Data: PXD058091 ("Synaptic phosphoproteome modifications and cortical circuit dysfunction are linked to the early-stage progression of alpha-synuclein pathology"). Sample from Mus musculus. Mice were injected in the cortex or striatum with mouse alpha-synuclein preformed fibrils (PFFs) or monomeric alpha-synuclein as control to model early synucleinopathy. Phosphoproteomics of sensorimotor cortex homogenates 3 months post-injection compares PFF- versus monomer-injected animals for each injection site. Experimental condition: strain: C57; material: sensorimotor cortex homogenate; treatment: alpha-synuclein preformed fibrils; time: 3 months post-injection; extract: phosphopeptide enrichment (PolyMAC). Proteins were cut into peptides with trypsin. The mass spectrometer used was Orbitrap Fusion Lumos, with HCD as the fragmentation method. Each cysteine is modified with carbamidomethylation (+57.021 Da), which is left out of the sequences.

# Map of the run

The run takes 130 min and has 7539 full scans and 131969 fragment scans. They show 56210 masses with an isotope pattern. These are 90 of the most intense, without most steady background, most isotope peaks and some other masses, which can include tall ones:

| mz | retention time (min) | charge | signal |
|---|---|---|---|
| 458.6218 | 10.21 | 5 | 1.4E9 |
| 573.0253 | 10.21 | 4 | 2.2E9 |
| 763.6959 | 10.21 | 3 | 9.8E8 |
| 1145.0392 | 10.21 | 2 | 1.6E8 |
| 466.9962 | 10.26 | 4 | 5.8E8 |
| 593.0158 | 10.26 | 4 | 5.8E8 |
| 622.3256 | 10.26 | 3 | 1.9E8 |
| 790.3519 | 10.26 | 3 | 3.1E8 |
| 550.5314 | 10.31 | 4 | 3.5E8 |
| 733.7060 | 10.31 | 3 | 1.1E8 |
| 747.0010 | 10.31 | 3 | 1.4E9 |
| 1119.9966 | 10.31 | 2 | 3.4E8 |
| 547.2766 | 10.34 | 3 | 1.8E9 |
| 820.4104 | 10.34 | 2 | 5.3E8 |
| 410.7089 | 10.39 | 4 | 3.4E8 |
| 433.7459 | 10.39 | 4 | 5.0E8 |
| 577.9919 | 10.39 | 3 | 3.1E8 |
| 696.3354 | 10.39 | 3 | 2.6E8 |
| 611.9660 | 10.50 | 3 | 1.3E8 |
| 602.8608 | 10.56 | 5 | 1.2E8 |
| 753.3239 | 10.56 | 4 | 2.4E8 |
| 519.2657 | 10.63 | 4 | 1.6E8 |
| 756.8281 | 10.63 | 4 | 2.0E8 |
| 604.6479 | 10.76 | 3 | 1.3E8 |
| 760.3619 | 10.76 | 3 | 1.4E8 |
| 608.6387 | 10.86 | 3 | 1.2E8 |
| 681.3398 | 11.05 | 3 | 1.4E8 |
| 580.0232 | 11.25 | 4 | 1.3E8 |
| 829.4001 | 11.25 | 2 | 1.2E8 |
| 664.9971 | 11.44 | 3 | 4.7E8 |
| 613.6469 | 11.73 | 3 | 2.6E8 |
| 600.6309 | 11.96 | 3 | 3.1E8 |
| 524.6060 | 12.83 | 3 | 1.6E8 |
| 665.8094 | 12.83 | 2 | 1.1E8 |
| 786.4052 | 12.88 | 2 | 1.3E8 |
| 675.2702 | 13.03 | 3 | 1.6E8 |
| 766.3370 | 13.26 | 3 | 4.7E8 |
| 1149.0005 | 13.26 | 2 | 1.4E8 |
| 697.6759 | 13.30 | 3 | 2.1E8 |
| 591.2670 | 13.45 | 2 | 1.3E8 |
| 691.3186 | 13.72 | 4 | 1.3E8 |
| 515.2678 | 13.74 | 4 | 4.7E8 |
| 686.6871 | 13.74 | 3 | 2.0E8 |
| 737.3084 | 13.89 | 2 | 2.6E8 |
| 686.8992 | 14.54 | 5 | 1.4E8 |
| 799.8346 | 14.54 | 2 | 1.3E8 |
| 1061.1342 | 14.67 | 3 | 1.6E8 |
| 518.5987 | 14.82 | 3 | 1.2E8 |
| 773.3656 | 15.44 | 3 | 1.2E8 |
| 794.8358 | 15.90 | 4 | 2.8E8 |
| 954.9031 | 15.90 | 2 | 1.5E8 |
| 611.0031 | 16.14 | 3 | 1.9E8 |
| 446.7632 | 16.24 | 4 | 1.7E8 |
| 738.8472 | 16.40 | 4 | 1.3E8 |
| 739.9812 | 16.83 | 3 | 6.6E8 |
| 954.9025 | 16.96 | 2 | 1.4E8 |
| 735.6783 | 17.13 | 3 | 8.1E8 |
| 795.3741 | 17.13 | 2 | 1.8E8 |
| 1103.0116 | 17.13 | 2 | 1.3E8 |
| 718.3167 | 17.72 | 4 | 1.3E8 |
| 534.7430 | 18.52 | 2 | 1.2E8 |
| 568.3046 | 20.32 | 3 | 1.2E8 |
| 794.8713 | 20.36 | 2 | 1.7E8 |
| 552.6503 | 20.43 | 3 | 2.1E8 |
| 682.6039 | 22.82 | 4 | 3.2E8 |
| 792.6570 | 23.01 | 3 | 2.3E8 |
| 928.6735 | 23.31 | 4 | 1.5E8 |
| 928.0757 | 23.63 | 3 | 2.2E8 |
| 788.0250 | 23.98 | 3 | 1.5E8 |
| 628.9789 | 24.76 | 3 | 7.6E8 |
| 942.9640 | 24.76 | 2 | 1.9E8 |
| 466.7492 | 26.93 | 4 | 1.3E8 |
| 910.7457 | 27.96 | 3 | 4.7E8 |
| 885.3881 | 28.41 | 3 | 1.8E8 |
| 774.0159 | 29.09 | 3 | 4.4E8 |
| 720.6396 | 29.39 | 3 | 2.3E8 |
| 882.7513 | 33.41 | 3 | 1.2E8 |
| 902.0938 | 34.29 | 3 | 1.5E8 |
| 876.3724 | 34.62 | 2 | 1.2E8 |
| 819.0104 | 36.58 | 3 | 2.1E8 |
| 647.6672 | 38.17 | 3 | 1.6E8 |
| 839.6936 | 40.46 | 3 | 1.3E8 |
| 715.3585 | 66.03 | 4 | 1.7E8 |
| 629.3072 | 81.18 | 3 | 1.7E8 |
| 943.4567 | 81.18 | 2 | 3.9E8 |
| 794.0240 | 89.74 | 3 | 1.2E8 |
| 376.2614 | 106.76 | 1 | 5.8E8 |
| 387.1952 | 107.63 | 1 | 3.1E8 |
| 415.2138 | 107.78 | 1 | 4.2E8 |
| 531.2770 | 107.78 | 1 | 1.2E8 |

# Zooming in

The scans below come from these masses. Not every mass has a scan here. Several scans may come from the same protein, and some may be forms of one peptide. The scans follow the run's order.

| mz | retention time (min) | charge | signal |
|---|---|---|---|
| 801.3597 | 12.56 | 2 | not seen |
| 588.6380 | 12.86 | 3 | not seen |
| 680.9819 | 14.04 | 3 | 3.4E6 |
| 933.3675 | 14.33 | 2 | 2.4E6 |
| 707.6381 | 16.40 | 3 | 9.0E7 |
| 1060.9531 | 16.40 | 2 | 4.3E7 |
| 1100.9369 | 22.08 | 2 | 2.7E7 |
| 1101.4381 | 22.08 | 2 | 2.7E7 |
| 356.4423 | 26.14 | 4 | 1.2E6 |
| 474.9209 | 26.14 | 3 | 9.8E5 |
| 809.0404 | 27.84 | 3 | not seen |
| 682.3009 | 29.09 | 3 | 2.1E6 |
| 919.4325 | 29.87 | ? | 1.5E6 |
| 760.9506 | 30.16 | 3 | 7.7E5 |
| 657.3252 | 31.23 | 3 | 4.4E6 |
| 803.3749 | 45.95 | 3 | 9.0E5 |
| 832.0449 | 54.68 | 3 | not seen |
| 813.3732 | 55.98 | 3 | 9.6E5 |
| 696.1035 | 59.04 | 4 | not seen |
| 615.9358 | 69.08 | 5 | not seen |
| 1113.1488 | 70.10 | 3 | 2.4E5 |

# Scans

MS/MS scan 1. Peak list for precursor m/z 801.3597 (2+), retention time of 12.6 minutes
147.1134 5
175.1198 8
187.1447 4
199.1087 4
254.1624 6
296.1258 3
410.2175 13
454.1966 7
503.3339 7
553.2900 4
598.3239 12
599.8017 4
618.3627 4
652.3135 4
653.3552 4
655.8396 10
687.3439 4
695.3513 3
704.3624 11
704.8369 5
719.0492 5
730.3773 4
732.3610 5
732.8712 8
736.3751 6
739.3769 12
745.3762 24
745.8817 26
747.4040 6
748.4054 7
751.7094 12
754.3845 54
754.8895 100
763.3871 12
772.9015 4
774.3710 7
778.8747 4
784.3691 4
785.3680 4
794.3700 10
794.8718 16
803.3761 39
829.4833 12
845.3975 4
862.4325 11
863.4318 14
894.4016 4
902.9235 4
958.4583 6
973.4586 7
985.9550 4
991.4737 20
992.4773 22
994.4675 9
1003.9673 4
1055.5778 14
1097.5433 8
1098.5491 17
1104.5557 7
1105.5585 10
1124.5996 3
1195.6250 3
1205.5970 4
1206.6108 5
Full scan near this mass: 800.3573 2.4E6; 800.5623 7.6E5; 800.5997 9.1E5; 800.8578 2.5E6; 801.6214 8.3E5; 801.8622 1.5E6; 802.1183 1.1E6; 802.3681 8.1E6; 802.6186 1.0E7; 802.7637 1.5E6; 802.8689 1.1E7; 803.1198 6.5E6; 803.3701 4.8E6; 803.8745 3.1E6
Identified fragments: y(1)+ +R = 175.12; y(4)+ +TKV = 503.33; y(5)+ +D = 618.36; y(6)+ +E = 747.40; y(7)+ +D = 862.43; y(8)+ +E = 991.47; y(9)+ +I = 1104.56; y(10)+ +T = 1205.60; y(6)-NH3+ = 730.38; y(7)-NH3+ = 845.40; y(8)-H2O+ = 973.46; y(8)+ iso1 = 992.48; y(9)+ iso1 = 1105.56; y(10)+ iso1 = 1206.61
First choice: T[Phospho]NTTIEDEDTKVR
How sure: strong
Could also be: -

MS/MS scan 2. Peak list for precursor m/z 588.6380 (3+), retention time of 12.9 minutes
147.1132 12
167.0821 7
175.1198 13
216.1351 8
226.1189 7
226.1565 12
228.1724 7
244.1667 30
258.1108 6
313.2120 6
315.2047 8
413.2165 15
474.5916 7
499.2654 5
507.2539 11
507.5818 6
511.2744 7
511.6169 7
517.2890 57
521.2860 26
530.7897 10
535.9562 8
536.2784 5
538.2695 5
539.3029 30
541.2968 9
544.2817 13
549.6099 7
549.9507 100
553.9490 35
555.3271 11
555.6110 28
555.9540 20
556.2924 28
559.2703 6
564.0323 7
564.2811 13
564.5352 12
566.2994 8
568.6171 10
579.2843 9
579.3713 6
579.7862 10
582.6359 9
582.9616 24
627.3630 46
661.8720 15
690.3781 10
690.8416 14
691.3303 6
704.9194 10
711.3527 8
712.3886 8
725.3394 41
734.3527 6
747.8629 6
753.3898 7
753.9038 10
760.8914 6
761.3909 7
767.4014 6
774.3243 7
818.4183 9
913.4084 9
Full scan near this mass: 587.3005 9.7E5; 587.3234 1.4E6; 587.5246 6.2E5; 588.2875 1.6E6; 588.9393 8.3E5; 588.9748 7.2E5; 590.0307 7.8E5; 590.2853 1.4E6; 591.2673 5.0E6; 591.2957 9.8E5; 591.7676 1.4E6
Identified fragments: y(1)+ +K = 147.11; y(2)+ +P = 244.17; y(3)+ +A = 315.20; y(12)++ = 627.36; y(14)++ +TS[Phospho] = 761.39; y(15)++ +N = 818.42; b(14)++ = 760.89; y(2)-H2O+ = 226.16; y(13)-H3PO4++ = 661.87; y(14)-H3PO4++ = 712.39; b(2)-NH3+ = 226.12; b(4)-H3PO4+ = 413.22; b(7)-H2O+ = 774.32; prec-H2O+++ = 582.64; prec-NH3+++ = 582.96
First choice: KNTS[Phospho]PPSSDKTIIAPK
How sure: strong
Could also be: -

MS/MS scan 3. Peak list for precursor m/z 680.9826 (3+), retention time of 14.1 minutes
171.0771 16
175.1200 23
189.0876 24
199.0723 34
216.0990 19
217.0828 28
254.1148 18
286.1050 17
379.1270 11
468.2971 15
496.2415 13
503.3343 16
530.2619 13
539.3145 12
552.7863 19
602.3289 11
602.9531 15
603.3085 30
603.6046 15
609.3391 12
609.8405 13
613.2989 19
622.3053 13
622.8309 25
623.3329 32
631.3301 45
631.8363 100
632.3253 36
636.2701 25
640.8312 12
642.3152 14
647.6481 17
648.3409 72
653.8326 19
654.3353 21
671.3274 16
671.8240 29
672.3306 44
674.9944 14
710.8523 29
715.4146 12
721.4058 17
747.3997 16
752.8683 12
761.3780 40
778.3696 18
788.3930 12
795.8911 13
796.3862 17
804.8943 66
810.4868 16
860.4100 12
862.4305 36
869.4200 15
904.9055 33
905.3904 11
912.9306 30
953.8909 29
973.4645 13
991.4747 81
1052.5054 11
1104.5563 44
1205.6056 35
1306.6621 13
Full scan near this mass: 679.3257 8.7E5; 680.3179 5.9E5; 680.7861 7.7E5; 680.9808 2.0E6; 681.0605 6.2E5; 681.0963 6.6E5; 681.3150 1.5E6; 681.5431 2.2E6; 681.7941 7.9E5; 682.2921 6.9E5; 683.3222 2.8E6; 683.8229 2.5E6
Compared with scan 1, this peptide measures about 439.22 Da heavier. Shared peaks include that scan's y(1)+, y(4)+, y(6)+, y(7)+, y(8)+, y(9)+ and y(10)+.
Identified fragments: y(1)+ +R = 175.12; y(4)+ +TKV = 503.33; y(6)+ +ED = 747.40; y(7)+ +D = 862.43; y(8)+ +E = 991.47; y(8)++ = 496.24; y(9)+ +I = 1104.56; y(9)++ = 552.79; y(10)+ +T = 1205.61; y(10)++ = 603.31; y(11)+ +T = 1306.66; y(11)++ = 653.83; y(12)++ +N = 710.85; y(13)++ +T = 761.38; y(14)++ +S = 804.89; y(15)++ +E = 869.42; y(16)++ +S = 912.93; b(2)+ +ES = 217.08; y(8)-H2O+ = 973.46; y(13)-NH3++ = 752.87; y(14)-H2O++ = 795.89; y(14)-NH3++ = 796.39; y(15)-H2O++ = 860.41; b(2)-H2O+ = 199.07; b(3)-H2O+ = 286.11; a(2)+ = 189.09; int(TN) = 216.10; y(11)++ iso1 = 654.34
First choice: ESSESTNTTIEDEDTKVR
How sure: very strong
Could also be: -

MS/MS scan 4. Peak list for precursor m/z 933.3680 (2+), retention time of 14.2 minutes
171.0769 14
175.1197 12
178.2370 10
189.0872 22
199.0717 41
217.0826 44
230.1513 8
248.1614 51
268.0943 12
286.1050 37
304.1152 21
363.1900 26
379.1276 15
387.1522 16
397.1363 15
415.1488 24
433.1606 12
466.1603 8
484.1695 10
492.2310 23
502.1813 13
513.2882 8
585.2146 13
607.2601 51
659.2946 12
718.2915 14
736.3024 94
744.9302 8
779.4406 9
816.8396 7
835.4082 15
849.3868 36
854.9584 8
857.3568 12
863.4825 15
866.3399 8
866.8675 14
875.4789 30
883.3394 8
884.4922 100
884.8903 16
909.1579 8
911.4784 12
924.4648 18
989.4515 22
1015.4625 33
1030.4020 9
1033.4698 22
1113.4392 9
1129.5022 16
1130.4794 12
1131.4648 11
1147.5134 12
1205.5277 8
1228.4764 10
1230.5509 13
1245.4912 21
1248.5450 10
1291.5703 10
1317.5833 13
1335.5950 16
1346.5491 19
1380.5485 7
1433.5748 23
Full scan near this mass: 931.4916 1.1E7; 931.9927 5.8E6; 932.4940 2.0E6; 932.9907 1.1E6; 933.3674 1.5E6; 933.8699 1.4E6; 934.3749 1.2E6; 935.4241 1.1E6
Identified fragments: y(2)+ +TK = 248.16; y(3)+ +D = 363.19; y(4)+ +E = 492.23; y(5)+ +D = 607.26; y(6)+ +E = 736.30; y(7)+ +I = 849.39; y(8)+ +T[Phospho] = 1030.40; y(10)+ +NT = 1245.49; y(11)+ +T = 1346.55; y(12)+ +S = 1433.57; b(2)+ +ES = 217.08; b(3)+ +S = 304.12; b(4)+ +E = 433.16; y(2)-H2O+ = 230.15; y(6)-H2O+ = 718.29; y(9)-H3PO4+ = 1033.47; y(9)-H2O+ = 1113.44; y(10)-H3PO4+ = 1147.51; y(10)-NH3+ = 1228.48; y(12)-H3PO4+ = 1335.60; b(2)-H2O+ = 199.07; b(3)-H2O+ = 286.11; b(4)-H2O+ = 415.15; b(5)-H2O+ = 502.18; a(2)+ = 189.09
First choice: ESSESTNTT[Phospho]IEDEDTK
How sure: weak
Could also be: ESSESTNT[Phospho]TIEDEDTK (weak)
Localization is not certain.

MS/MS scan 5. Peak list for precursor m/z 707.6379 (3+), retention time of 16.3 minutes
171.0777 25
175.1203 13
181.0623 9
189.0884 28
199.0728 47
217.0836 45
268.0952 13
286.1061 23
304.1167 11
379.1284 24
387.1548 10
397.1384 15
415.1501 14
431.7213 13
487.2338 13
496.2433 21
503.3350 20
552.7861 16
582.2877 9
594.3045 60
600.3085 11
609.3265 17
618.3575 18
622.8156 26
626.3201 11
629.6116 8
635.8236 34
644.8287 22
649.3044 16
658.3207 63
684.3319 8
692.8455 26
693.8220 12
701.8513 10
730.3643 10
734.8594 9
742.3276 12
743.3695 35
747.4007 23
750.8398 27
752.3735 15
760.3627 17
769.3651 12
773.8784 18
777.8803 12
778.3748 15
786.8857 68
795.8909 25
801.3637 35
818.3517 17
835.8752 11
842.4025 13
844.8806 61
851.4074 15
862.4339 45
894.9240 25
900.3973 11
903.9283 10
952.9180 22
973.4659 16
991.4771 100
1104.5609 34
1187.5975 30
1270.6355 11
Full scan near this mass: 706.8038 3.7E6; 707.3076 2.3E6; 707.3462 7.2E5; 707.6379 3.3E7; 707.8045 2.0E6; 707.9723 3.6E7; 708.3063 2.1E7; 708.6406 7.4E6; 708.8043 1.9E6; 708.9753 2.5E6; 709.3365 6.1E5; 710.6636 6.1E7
Relative to scan 3, the neutral mass is about 79.97 Da heavier. Shared peaks include scan 3's y(1)+, y(4)+, y(6)+, y(7)+, y(8)+, y(8)++, y(9)+ and y(9)++. Moved by the same mass, divided by the ion's charge: that scan's y(11)++ to 693.82, y(12)++ to 750.84, y(13)++ to 801.36, y(14)++ to 844.88, y(16)++ to 952.92.
Identified fragments: y(1)+ +R = 175.12; y(4)+ +TKV = 503.34; y(5)+ +D = 618.36; y(6)+ +E = 747.40; y(7)+ +D = 862.43; y(7)++ = 431.72; y(8)+ +E = 991.48; y(8)++ = 496.24; y(9)+ +I = 1104.56; y(9)++ = 552.79; y(11)++ +TT[Phospho] = 693.82; y(12)++ +N = 750.84; y(13)++ +T = 801.36; y(14)++ +S = 844.88; y(16)++ +SE = 952.92; b(2)+ +ES = 217.08; b(3)+ +S = 304.12; y(8)-H2O+ = 973.47; y(8)-H2O++ = 487.23; y(10)-H3PO4+ = 1187.60; y(10)-H3PO4++ = 594.30; y(11)-H3PO4++ = 644.83; y(12)-H3PO4++ = 701.85; y(12)-NH3++ = 742.33; y(13)-H3PO4++ = 752.37; y(14)-H3PO4++ = 795.89; y(14)-H2O++ = 835.88; y(15)-H2O++ = 900.40; y(16)-H3PO4++ = 903.93; b(2)-H2O+ = 199.07; b(3)-H2O+ = 286.11; b(4)-H2O+ = 415.15; a(2)+ = 189.09
First choice: ESSESTNTT[Phospho]IEDEDTKVR
How sure: strong
Could also be: ESSESTNT[Phospho]TIEDEDTKVR (very weak)
Localization is not certain.

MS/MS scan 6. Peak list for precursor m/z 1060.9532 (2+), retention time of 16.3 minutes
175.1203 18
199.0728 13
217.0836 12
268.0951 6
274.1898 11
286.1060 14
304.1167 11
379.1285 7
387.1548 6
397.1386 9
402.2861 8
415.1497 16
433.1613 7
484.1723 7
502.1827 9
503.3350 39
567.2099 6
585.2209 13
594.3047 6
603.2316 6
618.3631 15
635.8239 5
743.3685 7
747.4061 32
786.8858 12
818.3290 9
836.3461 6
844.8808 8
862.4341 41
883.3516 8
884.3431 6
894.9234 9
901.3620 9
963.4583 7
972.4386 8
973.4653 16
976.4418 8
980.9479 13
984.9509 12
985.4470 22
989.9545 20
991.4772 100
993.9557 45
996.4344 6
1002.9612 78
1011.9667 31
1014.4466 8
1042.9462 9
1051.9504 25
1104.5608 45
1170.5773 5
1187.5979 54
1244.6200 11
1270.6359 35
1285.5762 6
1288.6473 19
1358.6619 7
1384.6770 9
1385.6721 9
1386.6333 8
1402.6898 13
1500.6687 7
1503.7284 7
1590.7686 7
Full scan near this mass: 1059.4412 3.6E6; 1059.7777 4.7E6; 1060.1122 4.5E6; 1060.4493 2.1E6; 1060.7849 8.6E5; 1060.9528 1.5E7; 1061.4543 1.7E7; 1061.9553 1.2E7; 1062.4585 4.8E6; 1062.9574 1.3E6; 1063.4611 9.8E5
Same neutral mass as scan 5, at another charge and at about the same time. The peaks in common include that scan's y(1)+, y(4)+, y(5)+, y(6)+, y(7)+, y(8)+, y(9)+ and y(14)++.
Identified fragments: y(1)+ +R = 175.12; y(2)+ +V = 274.19; y(3)+ +K = 402.29; y(4)+ +T = 503.34; y(5)+ +D = 618.36; y(6)+ +E = 747.41; y(7)+ +D = 862.43; y(8)+ +E = 991.48; y(9)+ +I = 1104.56; y(10)+ +T[Phospho] = 1285.58; y(11)+ +T = 1386.63; y(12)+ +N = 1500.67; y(14)++ +ST = 844.88; y(17)++ +SSE = 996.43; b(2)+ +ES = 217.08; b(3)+ +S = 304.12; b(4)+ +E = 433.16; y(8)-H2O+ = 973.47; y(10)-H3PO4+ = 1187.60; y(10)-H3PO4++ = 594.30; y(11)-H3PO4+ = 1288.65; y(12)-H3PO4+ = 1402.69; y(13)-H3PO4+ = 1503.73; y(14)-H3PO4+ = 1590.77; b(2)-H2O+ = 199.07; b(3)-H2O+ = 286.11; b(4)-H2O+ = 415.15; b(5)-H2O+ = 502.18; b(6)-H2O+ = 603.23; b(8)-H2O+ = 818.33; prec-H3PO4++ = 1011.97; prec-H2O++ = 1051.95
First choice: ESSESTNTT[Phospho]IEDEDTKVR
How sure: very strong
Could also be: -

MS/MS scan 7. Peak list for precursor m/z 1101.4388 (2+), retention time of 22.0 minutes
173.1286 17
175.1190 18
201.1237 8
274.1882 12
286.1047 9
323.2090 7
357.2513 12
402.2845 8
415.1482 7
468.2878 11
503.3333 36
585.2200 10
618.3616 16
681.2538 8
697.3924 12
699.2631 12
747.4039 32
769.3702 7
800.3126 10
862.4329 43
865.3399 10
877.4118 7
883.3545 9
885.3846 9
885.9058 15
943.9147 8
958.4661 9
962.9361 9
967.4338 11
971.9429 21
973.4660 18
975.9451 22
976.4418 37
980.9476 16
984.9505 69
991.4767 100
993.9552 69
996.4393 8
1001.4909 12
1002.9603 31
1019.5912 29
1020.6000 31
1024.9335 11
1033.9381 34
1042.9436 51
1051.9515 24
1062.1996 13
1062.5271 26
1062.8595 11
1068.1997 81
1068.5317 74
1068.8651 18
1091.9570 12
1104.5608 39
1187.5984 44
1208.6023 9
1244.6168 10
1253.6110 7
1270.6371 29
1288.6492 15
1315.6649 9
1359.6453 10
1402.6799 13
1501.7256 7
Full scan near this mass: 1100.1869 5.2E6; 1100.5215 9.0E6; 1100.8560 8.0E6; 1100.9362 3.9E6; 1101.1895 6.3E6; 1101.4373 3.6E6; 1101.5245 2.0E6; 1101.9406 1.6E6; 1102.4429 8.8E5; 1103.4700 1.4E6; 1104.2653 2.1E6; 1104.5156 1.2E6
Identified fragments: y(1)+ +R = 175.12; y(2)+ +V = 274.19; y(3)+ +K = 402.28; y(4)+ +T = 503.33; y(5)+ +D = 618.36; y(6)+ +E = 747.40; y(7)+ +D = 862.43; y(8)+ +E = 991.48; y(9)+ +I = 1104.56; y(8)-H2O+ = 973.47; y(10)-H3PO4+ = 1187.60; y(11)-H3PO4+ = 1288.65; y(12)-H3PO4+ = 1402.68; y(16)-H3PO4++ = 943.91; b(3)-H3PO4+ = 286.10; b(4)-H3PO4+ = 415.15; prec-H3PO4++ = 1051.95
First choice: ESS[Phospho]ESTNTT[Phospho]IEDEDTKVR via the M+1 peak
How sure: very weak
Could also be: ESSES[Phospho]TNTT[Phospho]IEDEDTKVR via the M+1 peak (very weak); ESSEST[Phospho]NTT[Phospho]IEDEDTKVR via the M+1 peak (very weak); ES[Phospho]SESTNTT[Phospho]IEDEDTKVR via the M+1 peak (very weak)
Localization is not certain.

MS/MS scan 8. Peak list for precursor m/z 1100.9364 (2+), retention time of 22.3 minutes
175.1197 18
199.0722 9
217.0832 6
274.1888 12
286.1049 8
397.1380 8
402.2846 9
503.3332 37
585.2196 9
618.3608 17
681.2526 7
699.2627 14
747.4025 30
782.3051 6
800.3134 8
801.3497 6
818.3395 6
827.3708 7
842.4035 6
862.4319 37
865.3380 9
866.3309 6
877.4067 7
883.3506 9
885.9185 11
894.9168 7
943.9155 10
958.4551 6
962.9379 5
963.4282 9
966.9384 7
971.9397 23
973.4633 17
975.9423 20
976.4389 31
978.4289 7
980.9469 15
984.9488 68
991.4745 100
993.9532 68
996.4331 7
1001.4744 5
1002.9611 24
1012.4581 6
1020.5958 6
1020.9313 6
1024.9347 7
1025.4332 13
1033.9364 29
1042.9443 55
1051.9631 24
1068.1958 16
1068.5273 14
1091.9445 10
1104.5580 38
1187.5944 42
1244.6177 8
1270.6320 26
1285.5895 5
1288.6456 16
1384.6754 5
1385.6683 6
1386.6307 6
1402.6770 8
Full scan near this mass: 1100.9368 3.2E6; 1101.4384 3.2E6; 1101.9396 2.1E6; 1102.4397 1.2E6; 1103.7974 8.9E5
Identified fragments: y(1)+ +R = 175.12; y(2)+ +V = 274.19; y(3)+ +K = 402.28; y(4)+ +T = 503.33; y(5)+ +D = 618.36; y(6)+ +E = 747.40; y(7)+ +D = 862.43; y(8)+ +E = 991.47; y(9)+ +I = 1104.56; y(11)+ +TT[Phospho] = 1386.63; b(2)+ +ES = 217.08; y(8)-H2O+ = 973.46; y(10)-H3PO4+ = 1187.59; y(11)-H3PO4+ = 1288.65; y(12)-H3PO4+ = 1402.68; y(16)-H3PO4++ = 943.92; b(2)-H2O+ = 199.07; b(3)-H3PO4+ = 286.10
First choice: ESS[Phospho]ESTNTT[Phospho]IEDEDTKVR
How sure: weak
Could also be: ESSES[Phospho]TNTT[Phospho]IEDEDTKVR (weak)
Localization is not certain.

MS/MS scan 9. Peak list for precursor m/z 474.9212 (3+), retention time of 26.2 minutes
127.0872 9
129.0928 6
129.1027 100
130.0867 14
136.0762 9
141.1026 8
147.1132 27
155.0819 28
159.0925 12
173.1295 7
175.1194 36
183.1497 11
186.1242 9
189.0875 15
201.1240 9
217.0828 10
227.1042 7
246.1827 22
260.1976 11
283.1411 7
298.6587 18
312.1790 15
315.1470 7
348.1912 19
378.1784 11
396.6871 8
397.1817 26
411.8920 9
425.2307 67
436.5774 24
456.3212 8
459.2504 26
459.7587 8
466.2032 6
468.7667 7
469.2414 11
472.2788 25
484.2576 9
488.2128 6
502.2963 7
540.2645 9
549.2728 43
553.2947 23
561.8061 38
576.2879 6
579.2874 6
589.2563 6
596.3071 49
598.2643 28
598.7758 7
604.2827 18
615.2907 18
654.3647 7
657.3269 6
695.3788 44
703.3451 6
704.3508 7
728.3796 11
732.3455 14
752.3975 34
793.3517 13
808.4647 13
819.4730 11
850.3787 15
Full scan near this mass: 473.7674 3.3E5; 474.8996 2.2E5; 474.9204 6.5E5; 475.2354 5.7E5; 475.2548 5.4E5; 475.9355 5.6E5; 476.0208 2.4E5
Identified fragments: y(1)+ +R = 175.12; y(2)+ +H = 312.18; y(3)+ +F = 459.25; y(4)+ +H = 596.31; y(4)++ = 298.66; y(5)+ +V = 695.38; y(5)++ = 348.19; y(6)+ +I = 808.46; y(7)++ +Q = 468.77; y(8)++ +W = 561.81; y(10)++ +GK = 654.36; y(10)+++ = 436.58; b(5)+ = 615.29; b(6)+ +I = 728.38; y(4)-NH3+ = 579.29; y(8)-NH3++ = 553.29; b(3)-H2O+ = 283.14; b(5)-NH3+ = 598.26; prec-NH3+++ = 469.24; immonium W = 159.09
First choice: DGKWQIVHFHR
How sure: very strong
Could also be: -

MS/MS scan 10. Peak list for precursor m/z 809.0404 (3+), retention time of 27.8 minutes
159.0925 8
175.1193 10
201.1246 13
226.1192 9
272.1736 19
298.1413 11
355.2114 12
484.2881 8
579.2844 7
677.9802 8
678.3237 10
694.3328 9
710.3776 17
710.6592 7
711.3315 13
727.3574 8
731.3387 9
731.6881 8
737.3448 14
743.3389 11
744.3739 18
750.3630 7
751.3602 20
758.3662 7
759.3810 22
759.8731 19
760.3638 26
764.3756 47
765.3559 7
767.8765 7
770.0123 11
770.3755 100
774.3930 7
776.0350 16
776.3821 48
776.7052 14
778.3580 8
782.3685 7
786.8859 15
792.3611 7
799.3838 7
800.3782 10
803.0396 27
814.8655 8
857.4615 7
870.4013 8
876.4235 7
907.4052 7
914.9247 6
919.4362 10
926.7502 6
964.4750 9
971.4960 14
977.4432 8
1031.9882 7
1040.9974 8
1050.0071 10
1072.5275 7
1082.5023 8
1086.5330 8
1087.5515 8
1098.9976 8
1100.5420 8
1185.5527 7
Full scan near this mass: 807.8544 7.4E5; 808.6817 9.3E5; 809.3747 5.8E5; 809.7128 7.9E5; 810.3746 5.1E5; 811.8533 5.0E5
Identified fragments: y(4)+ = 484.29; y(6)+ +ME = 744.37; y(7)+ +L = 857.46; y(8)+ +N = 971.50; y(9)+ +E = 1100.54; y(16)++ = 977.44; y(18)++ +DK = 1099.00; y(6)-NH3+ = 727.36; y(18)-H3PO4++ = 1050.01; a(2)+ = 201.12; prec-H3PO4+++ = 776.38; prec-H2O+++ = 803.04
First choice: EVDKNLKES[Phospho]SDENLMEHSLK
How sure: weak
Could also be: EVDKNLKESS[Phospho]DENLMEHSLK (weak)
Localization is not certain.

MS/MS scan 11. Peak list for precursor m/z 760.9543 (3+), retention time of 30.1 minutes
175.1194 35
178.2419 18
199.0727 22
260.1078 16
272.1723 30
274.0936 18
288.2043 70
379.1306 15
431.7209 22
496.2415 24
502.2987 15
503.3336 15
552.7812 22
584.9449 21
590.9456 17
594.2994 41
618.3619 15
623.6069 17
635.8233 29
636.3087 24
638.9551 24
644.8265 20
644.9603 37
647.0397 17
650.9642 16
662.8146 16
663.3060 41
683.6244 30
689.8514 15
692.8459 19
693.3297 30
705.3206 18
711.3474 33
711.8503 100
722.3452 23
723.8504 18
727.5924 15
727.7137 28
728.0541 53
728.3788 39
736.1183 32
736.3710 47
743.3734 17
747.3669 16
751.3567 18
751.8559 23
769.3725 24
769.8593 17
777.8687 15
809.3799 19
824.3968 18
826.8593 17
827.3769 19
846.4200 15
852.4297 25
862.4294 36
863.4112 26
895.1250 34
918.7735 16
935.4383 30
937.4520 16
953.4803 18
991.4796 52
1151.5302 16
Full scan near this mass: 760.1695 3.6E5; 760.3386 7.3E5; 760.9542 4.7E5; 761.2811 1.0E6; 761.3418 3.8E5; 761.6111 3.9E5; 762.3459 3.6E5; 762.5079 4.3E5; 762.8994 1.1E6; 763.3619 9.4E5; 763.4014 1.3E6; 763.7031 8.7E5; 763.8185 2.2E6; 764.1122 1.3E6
Identified fragments: y(1)+ +R = 175.12; y(4)+ +TKV = 503.33; y(5)+ +D = 618.36; y(7)+ +DE = 862.43; y(7)++ = 431.72; y(8)+ +E = 991.48; y(8)++ = 496.24; y(9)++ +I = 552.78; y(10)-H3PO4++ = 594.30; y(11)-H3PO4++ = 644.83; b(2)-H3PO4+ = 199.07
First choice: ES[Phospho]SES[Phospho]TNTT[Phospho]IEDEDTKVR
How sure: very weak
Could also be: ESS[Phospho]ES[Phospho]TNTT[Phospho]IEDEDTKVR (very weak); ES[Phospho]S[Phospho]ESTNTT[Phospho]IEDEDTKVR (very weak); ESSES[Phospho]T[Phospho]NTT[Phospho]IEDEDTKVR (very weak)
Localization is not certain.

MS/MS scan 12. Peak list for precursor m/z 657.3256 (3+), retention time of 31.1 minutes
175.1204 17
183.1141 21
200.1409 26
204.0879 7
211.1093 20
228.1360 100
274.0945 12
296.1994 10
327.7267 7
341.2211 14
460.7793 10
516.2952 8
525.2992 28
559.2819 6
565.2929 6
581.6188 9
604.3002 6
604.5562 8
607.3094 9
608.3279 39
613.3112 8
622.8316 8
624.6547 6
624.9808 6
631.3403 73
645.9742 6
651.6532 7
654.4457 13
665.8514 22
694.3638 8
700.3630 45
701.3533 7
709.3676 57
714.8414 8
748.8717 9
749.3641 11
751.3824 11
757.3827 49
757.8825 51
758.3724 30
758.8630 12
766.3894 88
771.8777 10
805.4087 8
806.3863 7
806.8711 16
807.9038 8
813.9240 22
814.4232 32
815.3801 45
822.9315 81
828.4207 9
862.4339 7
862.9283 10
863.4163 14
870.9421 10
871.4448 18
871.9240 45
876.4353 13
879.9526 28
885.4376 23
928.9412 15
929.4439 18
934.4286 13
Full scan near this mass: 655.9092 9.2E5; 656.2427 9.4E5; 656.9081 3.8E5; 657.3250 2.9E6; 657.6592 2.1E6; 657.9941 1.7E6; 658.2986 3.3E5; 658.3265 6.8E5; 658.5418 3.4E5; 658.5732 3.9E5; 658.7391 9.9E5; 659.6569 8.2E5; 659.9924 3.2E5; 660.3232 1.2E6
Identified fragments: y(1)+ +R = 175.12; y(5)+ = 654.45; y(5)++ = 327.73; y(7)++ +HE = 460.78; y(8)++ +E = 525.30; y(10)++ +PD = 631.34; y(11)++ +S[Phospho] = 714.84; y(13)++ +NS = 815.38; y(14)++ +I = 871.92; y(14)+++ = 581.62; y(15)++ +N = 928.94; b(2)+ +LN = 228.14; b(3)+ +I = 341.22; y(8)-H2O++ = 516.30; y(10)-NH3++ = 622.83; y(11)-H3PO4++ = 665.85; y(12)-H3PO4++ = 709.37; y(13)-H3PO4++ = 766.39; y(13)-NH3++ = 806.87; y(14)-H3PO4++ = 822.93; y(14)-NH3++ = 863.42; y(15)-H3PO4++ = 879.95; b(2)-NH3+ = 211.11; a(2)+ = 200.14; prec-NH3+++ = 651.65; y(15)++ iso1 = 929.44
First choice: LNINSS[Phospho]PDEHEPLLRR
How sure: very strong
Could also be: -

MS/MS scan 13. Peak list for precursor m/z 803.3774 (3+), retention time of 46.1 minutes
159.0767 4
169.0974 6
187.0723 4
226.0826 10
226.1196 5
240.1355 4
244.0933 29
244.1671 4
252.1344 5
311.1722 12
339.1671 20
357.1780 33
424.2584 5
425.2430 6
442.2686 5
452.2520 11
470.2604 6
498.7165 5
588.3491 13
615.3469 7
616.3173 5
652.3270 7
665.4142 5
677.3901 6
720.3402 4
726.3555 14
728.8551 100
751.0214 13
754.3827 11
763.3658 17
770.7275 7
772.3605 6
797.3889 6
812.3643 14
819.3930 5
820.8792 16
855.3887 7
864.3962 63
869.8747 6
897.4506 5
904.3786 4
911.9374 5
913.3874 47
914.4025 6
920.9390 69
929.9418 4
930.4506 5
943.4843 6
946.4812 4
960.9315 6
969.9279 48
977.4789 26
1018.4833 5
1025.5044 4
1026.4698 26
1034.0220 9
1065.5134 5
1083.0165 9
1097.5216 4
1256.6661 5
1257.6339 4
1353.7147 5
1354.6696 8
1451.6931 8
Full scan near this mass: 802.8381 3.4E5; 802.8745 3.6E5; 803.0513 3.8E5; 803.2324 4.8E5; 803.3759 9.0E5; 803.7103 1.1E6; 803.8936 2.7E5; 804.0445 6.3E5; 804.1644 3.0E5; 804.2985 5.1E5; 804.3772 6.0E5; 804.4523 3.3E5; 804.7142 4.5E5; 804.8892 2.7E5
Identified fragments: y(5)+ = 588.35; y(12)++ = 728.86; y(13)++ +S[Phospho] = 812.36; y(14)++ +D = 869.87; y(15)++ +S = 913.39; y(16)++ +L = 969.93; y(17)++ +L = 1026.47; y(18)++ +L = 1083.02; b(2)+ +EN = 244.09; b(3)+ +L = 357.18; b(4)+ +L = 470.26; y(12)-NH3++ = 720.34; y(13)-H3PO4++ = 763.37; y(14)-H3PO4++ = 820.88; y(15)-H3PO4++ = 864.40; y(15)-H2O++ = 904.38; y(16)-H3PO4++ = 920.94; y(16)-H2O++ = 960.93; y(17)-H3PO4++ = 977.48; y(18)-H3PO4++ = 1034.02; b(2)-H2O+ = 226.08; b(3)-H2O+ = 339.17; b(4)-H2O+ = 452.25; a(4)+ = 442.27; int(DA-CO) = 159.08; int(DA) = 187.07
First choice: ENLLLSDS[Phospho]PPCRENDAIQTR
How sure: strong
Could also be: -

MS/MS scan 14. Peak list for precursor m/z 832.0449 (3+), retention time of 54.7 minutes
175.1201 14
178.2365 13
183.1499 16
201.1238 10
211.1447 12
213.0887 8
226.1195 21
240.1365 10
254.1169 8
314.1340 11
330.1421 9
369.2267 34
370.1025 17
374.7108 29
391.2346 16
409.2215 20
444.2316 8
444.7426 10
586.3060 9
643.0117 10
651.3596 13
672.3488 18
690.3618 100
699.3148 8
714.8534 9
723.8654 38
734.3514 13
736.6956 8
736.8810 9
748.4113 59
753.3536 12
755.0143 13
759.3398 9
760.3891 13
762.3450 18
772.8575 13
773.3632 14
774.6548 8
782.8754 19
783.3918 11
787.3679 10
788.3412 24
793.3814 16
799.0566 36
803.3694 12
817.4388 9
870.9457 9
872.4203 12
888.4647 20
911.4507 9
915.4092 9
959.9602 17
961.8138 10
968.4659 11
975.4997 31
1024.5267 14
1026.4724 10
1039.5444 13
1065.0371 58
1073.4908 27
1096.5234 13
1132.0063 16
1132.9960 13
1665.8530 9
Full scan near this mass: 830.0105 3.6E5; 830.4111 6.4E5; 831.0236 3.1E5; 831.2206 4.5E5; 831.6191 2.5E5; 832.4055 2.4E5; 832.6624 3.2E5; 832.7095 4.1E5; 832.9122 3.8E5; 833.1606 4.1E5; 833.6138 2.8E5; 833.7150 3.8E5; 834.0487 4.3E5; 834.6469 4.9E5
Identified fragments: y(1)+ +R = 175.12; y(3)+ +PP = 369.23; y(6)+ +PNA = 651.36; y(7)+ +P = 748.41; y(7)++ = 374.71; y(8)+ +S[Phospho] = 915.41; y(10)+ +SA = 1073.49; y(14)++ = 772.86; y(8)-H3PO4+ = 817.44; y(8)-H3PO4++ = 409.22; y(9)-H3PO4+ = 888.46; y(9)-H3PO4++ = 444.74; y(10)-H3PO4+ = 975.50; y(14)-H3PO4++ = 723.87; b(8)-H2O+ = 803.37; int(PDT) = 314.13; y(14)++ iso1 = 773.36
First choice: TSPDTTFAEPTCLSAS[Phospho]PPNAPPR
How sure: strong
Could also be: -

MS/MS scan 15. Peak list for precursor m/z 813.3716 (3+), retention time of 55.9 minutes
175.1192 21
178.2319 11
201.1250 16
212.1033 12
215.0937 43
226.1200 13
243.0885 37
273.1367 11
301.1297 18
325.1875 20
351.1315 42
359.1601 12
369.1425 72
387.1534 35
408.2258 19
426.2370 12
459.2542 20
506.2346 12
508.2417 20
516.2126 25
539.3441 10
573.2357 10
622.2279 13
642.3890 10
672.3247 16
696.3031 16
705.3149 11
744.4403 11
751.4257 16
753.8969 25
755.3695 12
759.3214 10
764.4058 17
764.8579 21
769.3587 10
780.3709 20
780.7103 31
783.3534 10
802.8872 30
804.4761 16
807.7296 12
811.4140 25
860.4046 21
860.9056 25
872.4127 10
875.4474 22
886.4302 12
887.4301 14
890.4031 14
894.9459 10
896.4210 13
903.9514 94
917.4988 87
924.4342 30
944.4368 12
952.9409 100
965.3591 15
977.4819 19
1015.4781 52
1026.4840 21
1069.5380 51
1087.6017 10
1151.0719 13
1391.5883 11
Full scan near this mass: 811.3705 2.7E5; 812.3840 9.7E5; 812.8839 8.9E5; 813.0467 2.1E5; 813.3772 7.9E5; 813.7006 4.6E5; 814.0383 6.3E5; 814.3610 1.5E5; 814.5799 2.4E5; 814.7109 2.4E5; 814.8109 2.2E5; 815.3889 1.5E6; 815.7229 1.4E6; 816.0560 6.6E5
Identified fragments: y(1)+ +R = 175.12; y(4)+ +KVH = 539.34; y(6)+ +PD = 751.43; y(8)+ +PS[Phospho] = 1015.48; y(8)++ = 508.24; y(12)++ = 672.32; y(15)++ +GGF = 802.89; y(16)++ +D = 860.40; y(18)++ +GA = 924.43; y(19)++ +G = 952.94; y(20)++ +F = 1026.48; b(4)+ = 387.15; y(8)-H3PO4+ = 917.50; y(8)-H3PO4++ = 459.25; y(10)-H3PO4+ = 1087.60; y(15)-H3PO4++ = 753.90; y(16)-H3PO4++ = 811.41; y(18)-H3PO4++ = 875.45; y(19)-H3PO4++ = 903.95; y(19)-NH3++ = 944.44; y(20)-H3PO4++ = 977.48; b(4)-H2O+ = 369.14; b(5)-H2O+ = 516.21; b(6)-H2O+ = 573.24; a(4)+ = 359.16; prec-H3PO4+++ = 780.71; y(16)++ iso1 = 860.91
First choice: [Gln->pyro-Glu]-QSSTFGGADGGFSAGIPS[Phospho]PDKVHR
How sure: strong
Could also be: -

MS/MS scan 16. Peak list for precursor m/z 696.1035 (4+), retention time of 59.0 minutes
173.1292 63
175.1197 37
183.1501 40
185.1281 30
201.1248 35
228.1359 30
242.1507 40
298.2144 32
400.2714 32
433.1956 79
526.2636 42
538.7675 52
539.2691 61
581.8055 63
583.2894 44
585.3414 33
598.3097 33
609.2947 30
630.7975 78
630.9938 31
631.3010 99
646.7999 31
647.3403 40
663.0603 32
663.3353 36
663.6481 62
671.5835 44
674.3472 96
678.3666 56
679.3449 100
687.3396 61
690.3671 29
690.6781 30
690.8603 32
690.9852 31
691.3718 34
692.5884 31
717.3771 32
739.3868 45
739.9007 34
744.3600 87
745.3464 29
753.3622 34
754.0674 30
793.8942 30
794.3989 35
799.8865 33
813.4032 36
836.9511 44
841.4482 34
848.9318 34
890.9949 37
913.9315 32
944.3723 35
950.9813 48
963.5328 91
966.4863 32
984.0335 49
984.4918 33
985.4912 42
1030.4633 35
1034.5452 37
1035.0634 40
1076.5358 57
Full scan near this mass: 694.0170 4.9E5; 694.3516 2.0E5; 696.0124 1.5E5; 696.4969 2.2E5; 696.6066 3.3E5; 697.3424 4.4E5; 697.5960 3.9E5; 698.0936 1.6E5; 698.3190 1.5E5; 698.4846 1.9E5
Identified fragments: y(1)+ +R = 175.12; y(3)+ +PK = 400.27; y(11)++ = 630.80; y(12)++ +I = 687.34; y(13)++ +N = 744.36; y(14)++ +V = 793.89; b(2)+ +AL = 185.13; b(3)+ +I = 298.21; b(9)+ = 985.49; y(11)-H3PO4++ = 581.81; y(15)-H2O++ = 841.45; y(11)++ iso1 = 631.30; y(14)++ iso1 = 794.40
First choice: ALIQPSQCSPLVNIS[Phospho]GPLDHSSPKR
How sure: moderate
Could also be: ALIQPSQCSPLVNISGPLDHSS[Phospho]PKR (very weak)
Localization is not certain.

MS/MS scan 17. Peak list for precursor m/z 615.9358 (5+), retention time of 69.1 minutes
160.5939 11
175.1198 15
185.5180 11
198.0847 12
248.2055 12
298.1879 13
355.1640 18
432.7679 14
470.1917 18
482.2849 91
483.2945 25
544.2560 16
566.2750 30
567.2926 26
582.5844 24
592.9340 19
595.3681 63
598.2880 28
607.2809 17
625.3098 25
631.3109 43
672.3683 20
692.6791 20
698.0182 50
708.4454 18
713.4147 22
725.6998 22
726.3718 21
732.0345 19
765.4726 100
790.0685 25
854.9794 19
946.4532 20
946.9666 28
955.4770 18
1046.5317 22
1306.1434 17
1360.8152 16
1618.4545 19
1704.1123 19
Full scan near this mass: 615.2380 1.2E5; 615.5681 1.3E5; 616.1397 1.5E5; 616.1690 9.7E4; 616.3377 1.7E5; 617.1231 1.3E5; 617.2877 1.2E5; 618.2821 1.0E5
Identified fragments: y(1)+ +R = 175.12; y(4)+ +GLH = 482.28; y(5)+ +L = 595.37; y(5)++ = 298.19; y(6)+ +I = 708.45; y(7)+ +G = 765.47; y(8)++ +V = 432.77; y(9)++ +T = 483.29; b(16)++ = 955.48; b(12)-H3PO4++ = 713.41; b(16)-H2O++ = 946.45; b(16)-NH3++ = 946.97; b(18)-H2O++ = 1046.53
First choice: KT[Phospho]YLHPIRHPSLPDSSLSTVGILGLHR via the M+1 peak
How sure: weak
Could also be: KTYLHPIRHPS[Phospho]LPDSSLSTVGILGLHR via the M+1 peak (very weak); KTY[Phospho]LHPIRHPSLPDSSLSTVGILGLHR via the M+1 peak (very weak)
Localization is not certain.

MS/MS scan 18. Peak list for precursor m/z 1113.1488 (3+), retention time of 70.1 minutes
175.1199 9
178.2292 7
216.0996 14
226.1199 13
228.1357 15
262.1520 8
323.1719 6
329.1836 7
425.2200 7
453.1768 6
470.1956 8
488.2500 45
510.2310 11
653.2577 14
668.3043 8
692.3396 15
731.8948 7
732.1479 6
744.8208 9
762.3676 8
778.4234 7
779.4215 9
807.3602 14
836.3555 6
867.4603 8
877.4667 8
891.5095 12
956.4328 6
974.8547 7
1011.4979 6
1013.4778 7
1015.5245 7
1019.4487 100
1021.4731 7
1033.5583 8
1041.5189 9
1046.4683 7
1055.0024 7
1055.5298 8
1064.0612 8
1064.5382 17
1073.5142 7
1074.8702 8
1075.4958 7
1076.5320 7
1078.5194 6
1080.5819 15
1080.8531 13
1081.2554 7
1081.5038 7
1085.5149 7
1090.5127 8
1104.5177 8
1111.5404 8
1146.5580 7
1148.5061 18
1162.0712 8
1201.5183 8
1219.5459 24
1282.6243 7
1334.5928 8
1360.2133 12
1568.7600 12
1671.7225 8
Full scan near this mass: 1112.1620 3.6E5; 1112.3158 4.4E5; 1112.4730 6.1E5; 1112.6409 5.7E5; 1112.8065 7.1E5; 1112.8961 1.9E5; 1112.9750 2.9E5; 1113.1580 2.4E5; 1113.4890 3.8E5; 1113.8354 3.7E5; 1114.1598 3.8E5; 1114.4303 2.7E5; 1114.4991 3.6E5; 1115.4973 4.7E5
Identified fragments: y(1)+ +R = 175.12; y(2)+ +S = 262.15; y(4)+ +PE = 488.25; y(6)+ +GF = 692.34; y(7)+ +D = 807.36; y(9)+ +PD = 1019.45; y(9)++ = 510.23; y(14)++ = 744.82; b(2)+ +SQ = 216.10; b(3)+ +L = 329.18; b(7)+ = 778.42; b(8)+ +I = 891.51; y(11)-H2O+ = 1201.52; y(17)-H3PO4++ = 836.36
First choice: SQLQALHIGMDSSSIGS[Phospho]GPGDAEPDDGFPESR
How sure: weak
Could also be: SQLQALHIGMDS[Phospho]SSIGSGPGDAEPDDGFPESR (very weak); SQLQALHIGMDSSS[Phospho]IGSGPGDAEPDDGFPESR (very weak); SQLQALHIGMDSS[Phospho]SIGSGPGDAEPDDGFPESR (very weak)
Localization is not certain.

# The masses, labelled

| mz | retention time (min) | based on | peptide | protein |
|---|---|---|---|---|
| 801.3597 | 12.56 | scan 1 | T[Phospho]NTTIEDEDTKVR | Camk2a |
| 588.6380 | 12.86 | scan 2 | KNTS[Phospho]PPSSDKTIIAPK | Kcnh7 |
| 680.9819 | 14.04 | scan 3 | ESSESTNTTIEDEDTKVR | Camk2a |
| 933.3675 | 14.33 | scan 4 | ESSESTNTT[Phospho]IEDEDTK (site uncertain) | Camk2a |
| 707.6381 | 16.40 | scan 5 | ESSESTNTT[Phospho]IEDEDTKVR (site uncertain) | Camk2a |
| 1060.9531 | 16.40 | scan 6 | ESSESTNTT[Phospho]IEDEDTKVR | Camk2a |
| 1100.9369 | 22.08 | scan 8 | ESS[Phospho]ESTNTT[Phospho]IEDEDTKVR (site uncertain) | Camk2a |
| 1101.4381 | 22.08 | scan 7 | ESS[Phospho]ESTNTT[Phospho]IEDEDTKVR via the M+1 peak (site uncertain) | Camk2a |
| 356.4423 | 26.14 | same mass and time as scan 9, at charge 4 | DGKWQIVHFHR | Camk2a |
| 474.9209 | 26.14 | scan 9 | DGKWQIVHFHR | Camk2a |
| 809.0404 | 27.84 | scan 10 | EVDKNLKES[Phospho]SDENLMEHSLK (site uncertain) | Bmpr2 |
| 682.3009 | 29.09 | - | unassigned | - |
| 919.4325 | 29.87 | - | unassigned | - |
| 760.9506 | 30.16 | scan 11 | ES[Phospho]SES[Phospho]TNTT[Phospho]IEDEDTKVR (only a guess) | Camk2a, if the peptide is right |
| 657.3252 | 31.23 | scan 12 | LNINSS[Phospho]PDEHEPLLRR | Bmpr2 |
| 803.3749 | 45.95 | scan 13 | ENLLLSDS[Phospho]PPCRENDAIQTR | Rock2 |
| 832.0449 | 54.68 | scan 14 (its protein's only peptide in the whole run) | TSPDTTFAEPTCLSAS[Phospho]PPNAPPR | Arhgap10 (rests on one peptide) |
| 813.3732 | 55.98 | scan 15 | [Gln->pyro-Glu]-QSSTFGGADGGFSAGIPS[Phospho]PDKVHR | Uvrag |
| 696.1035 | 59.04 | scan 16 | ALIQPSQCSPLVNIS[Phospho]GPLDHSSPKR (site uncertain) | Kcnh7 |
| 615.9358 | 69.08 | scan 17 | KT[Phospho]YLHPIRHPSLPDSSLSTVGILGLHR via the M+1 peak (only a guess) | Kcnh7, if the peptide is right |
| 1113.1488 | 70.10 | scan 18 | SQLQALHIGMDSSSIGS[Phospho]GPGDAEPDDGFPESR (site uncertain) | Rock2 |

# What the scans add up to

- Scans 1, 3, 4, 5, 6, 7, 8 and 9: 4 peptides of Calcium/calmodulin-dependent protein kinase type II subunit alpha (Camk2a, P11798). These scans cover residues 329-346 and 459-469 of its 478 residues. Scan 11 may belong here too.
- Scans 2 and 16: 2 peptides of Voltage-gated inwardly rectifying potassium channel KCNH7 (Kcnh7, Q9ER47). These scans cover residues 218-242 and 347-362 of its 1195 residues. Scan 17 may belong here too.
- Scans 10 and 12: 2 peptides of Bone morphogenetic protein receptor type-2 (Bmpr2, O35607). These scans cover residues 672-691 and 858-873 of its 1038 residues.
- Scans 13 and 18: 2 peptides of Rho-associated protein kinase 2 (Rock2, P70336). These scans cover residues 418-437 and 1121-1152 of its 1388 residues.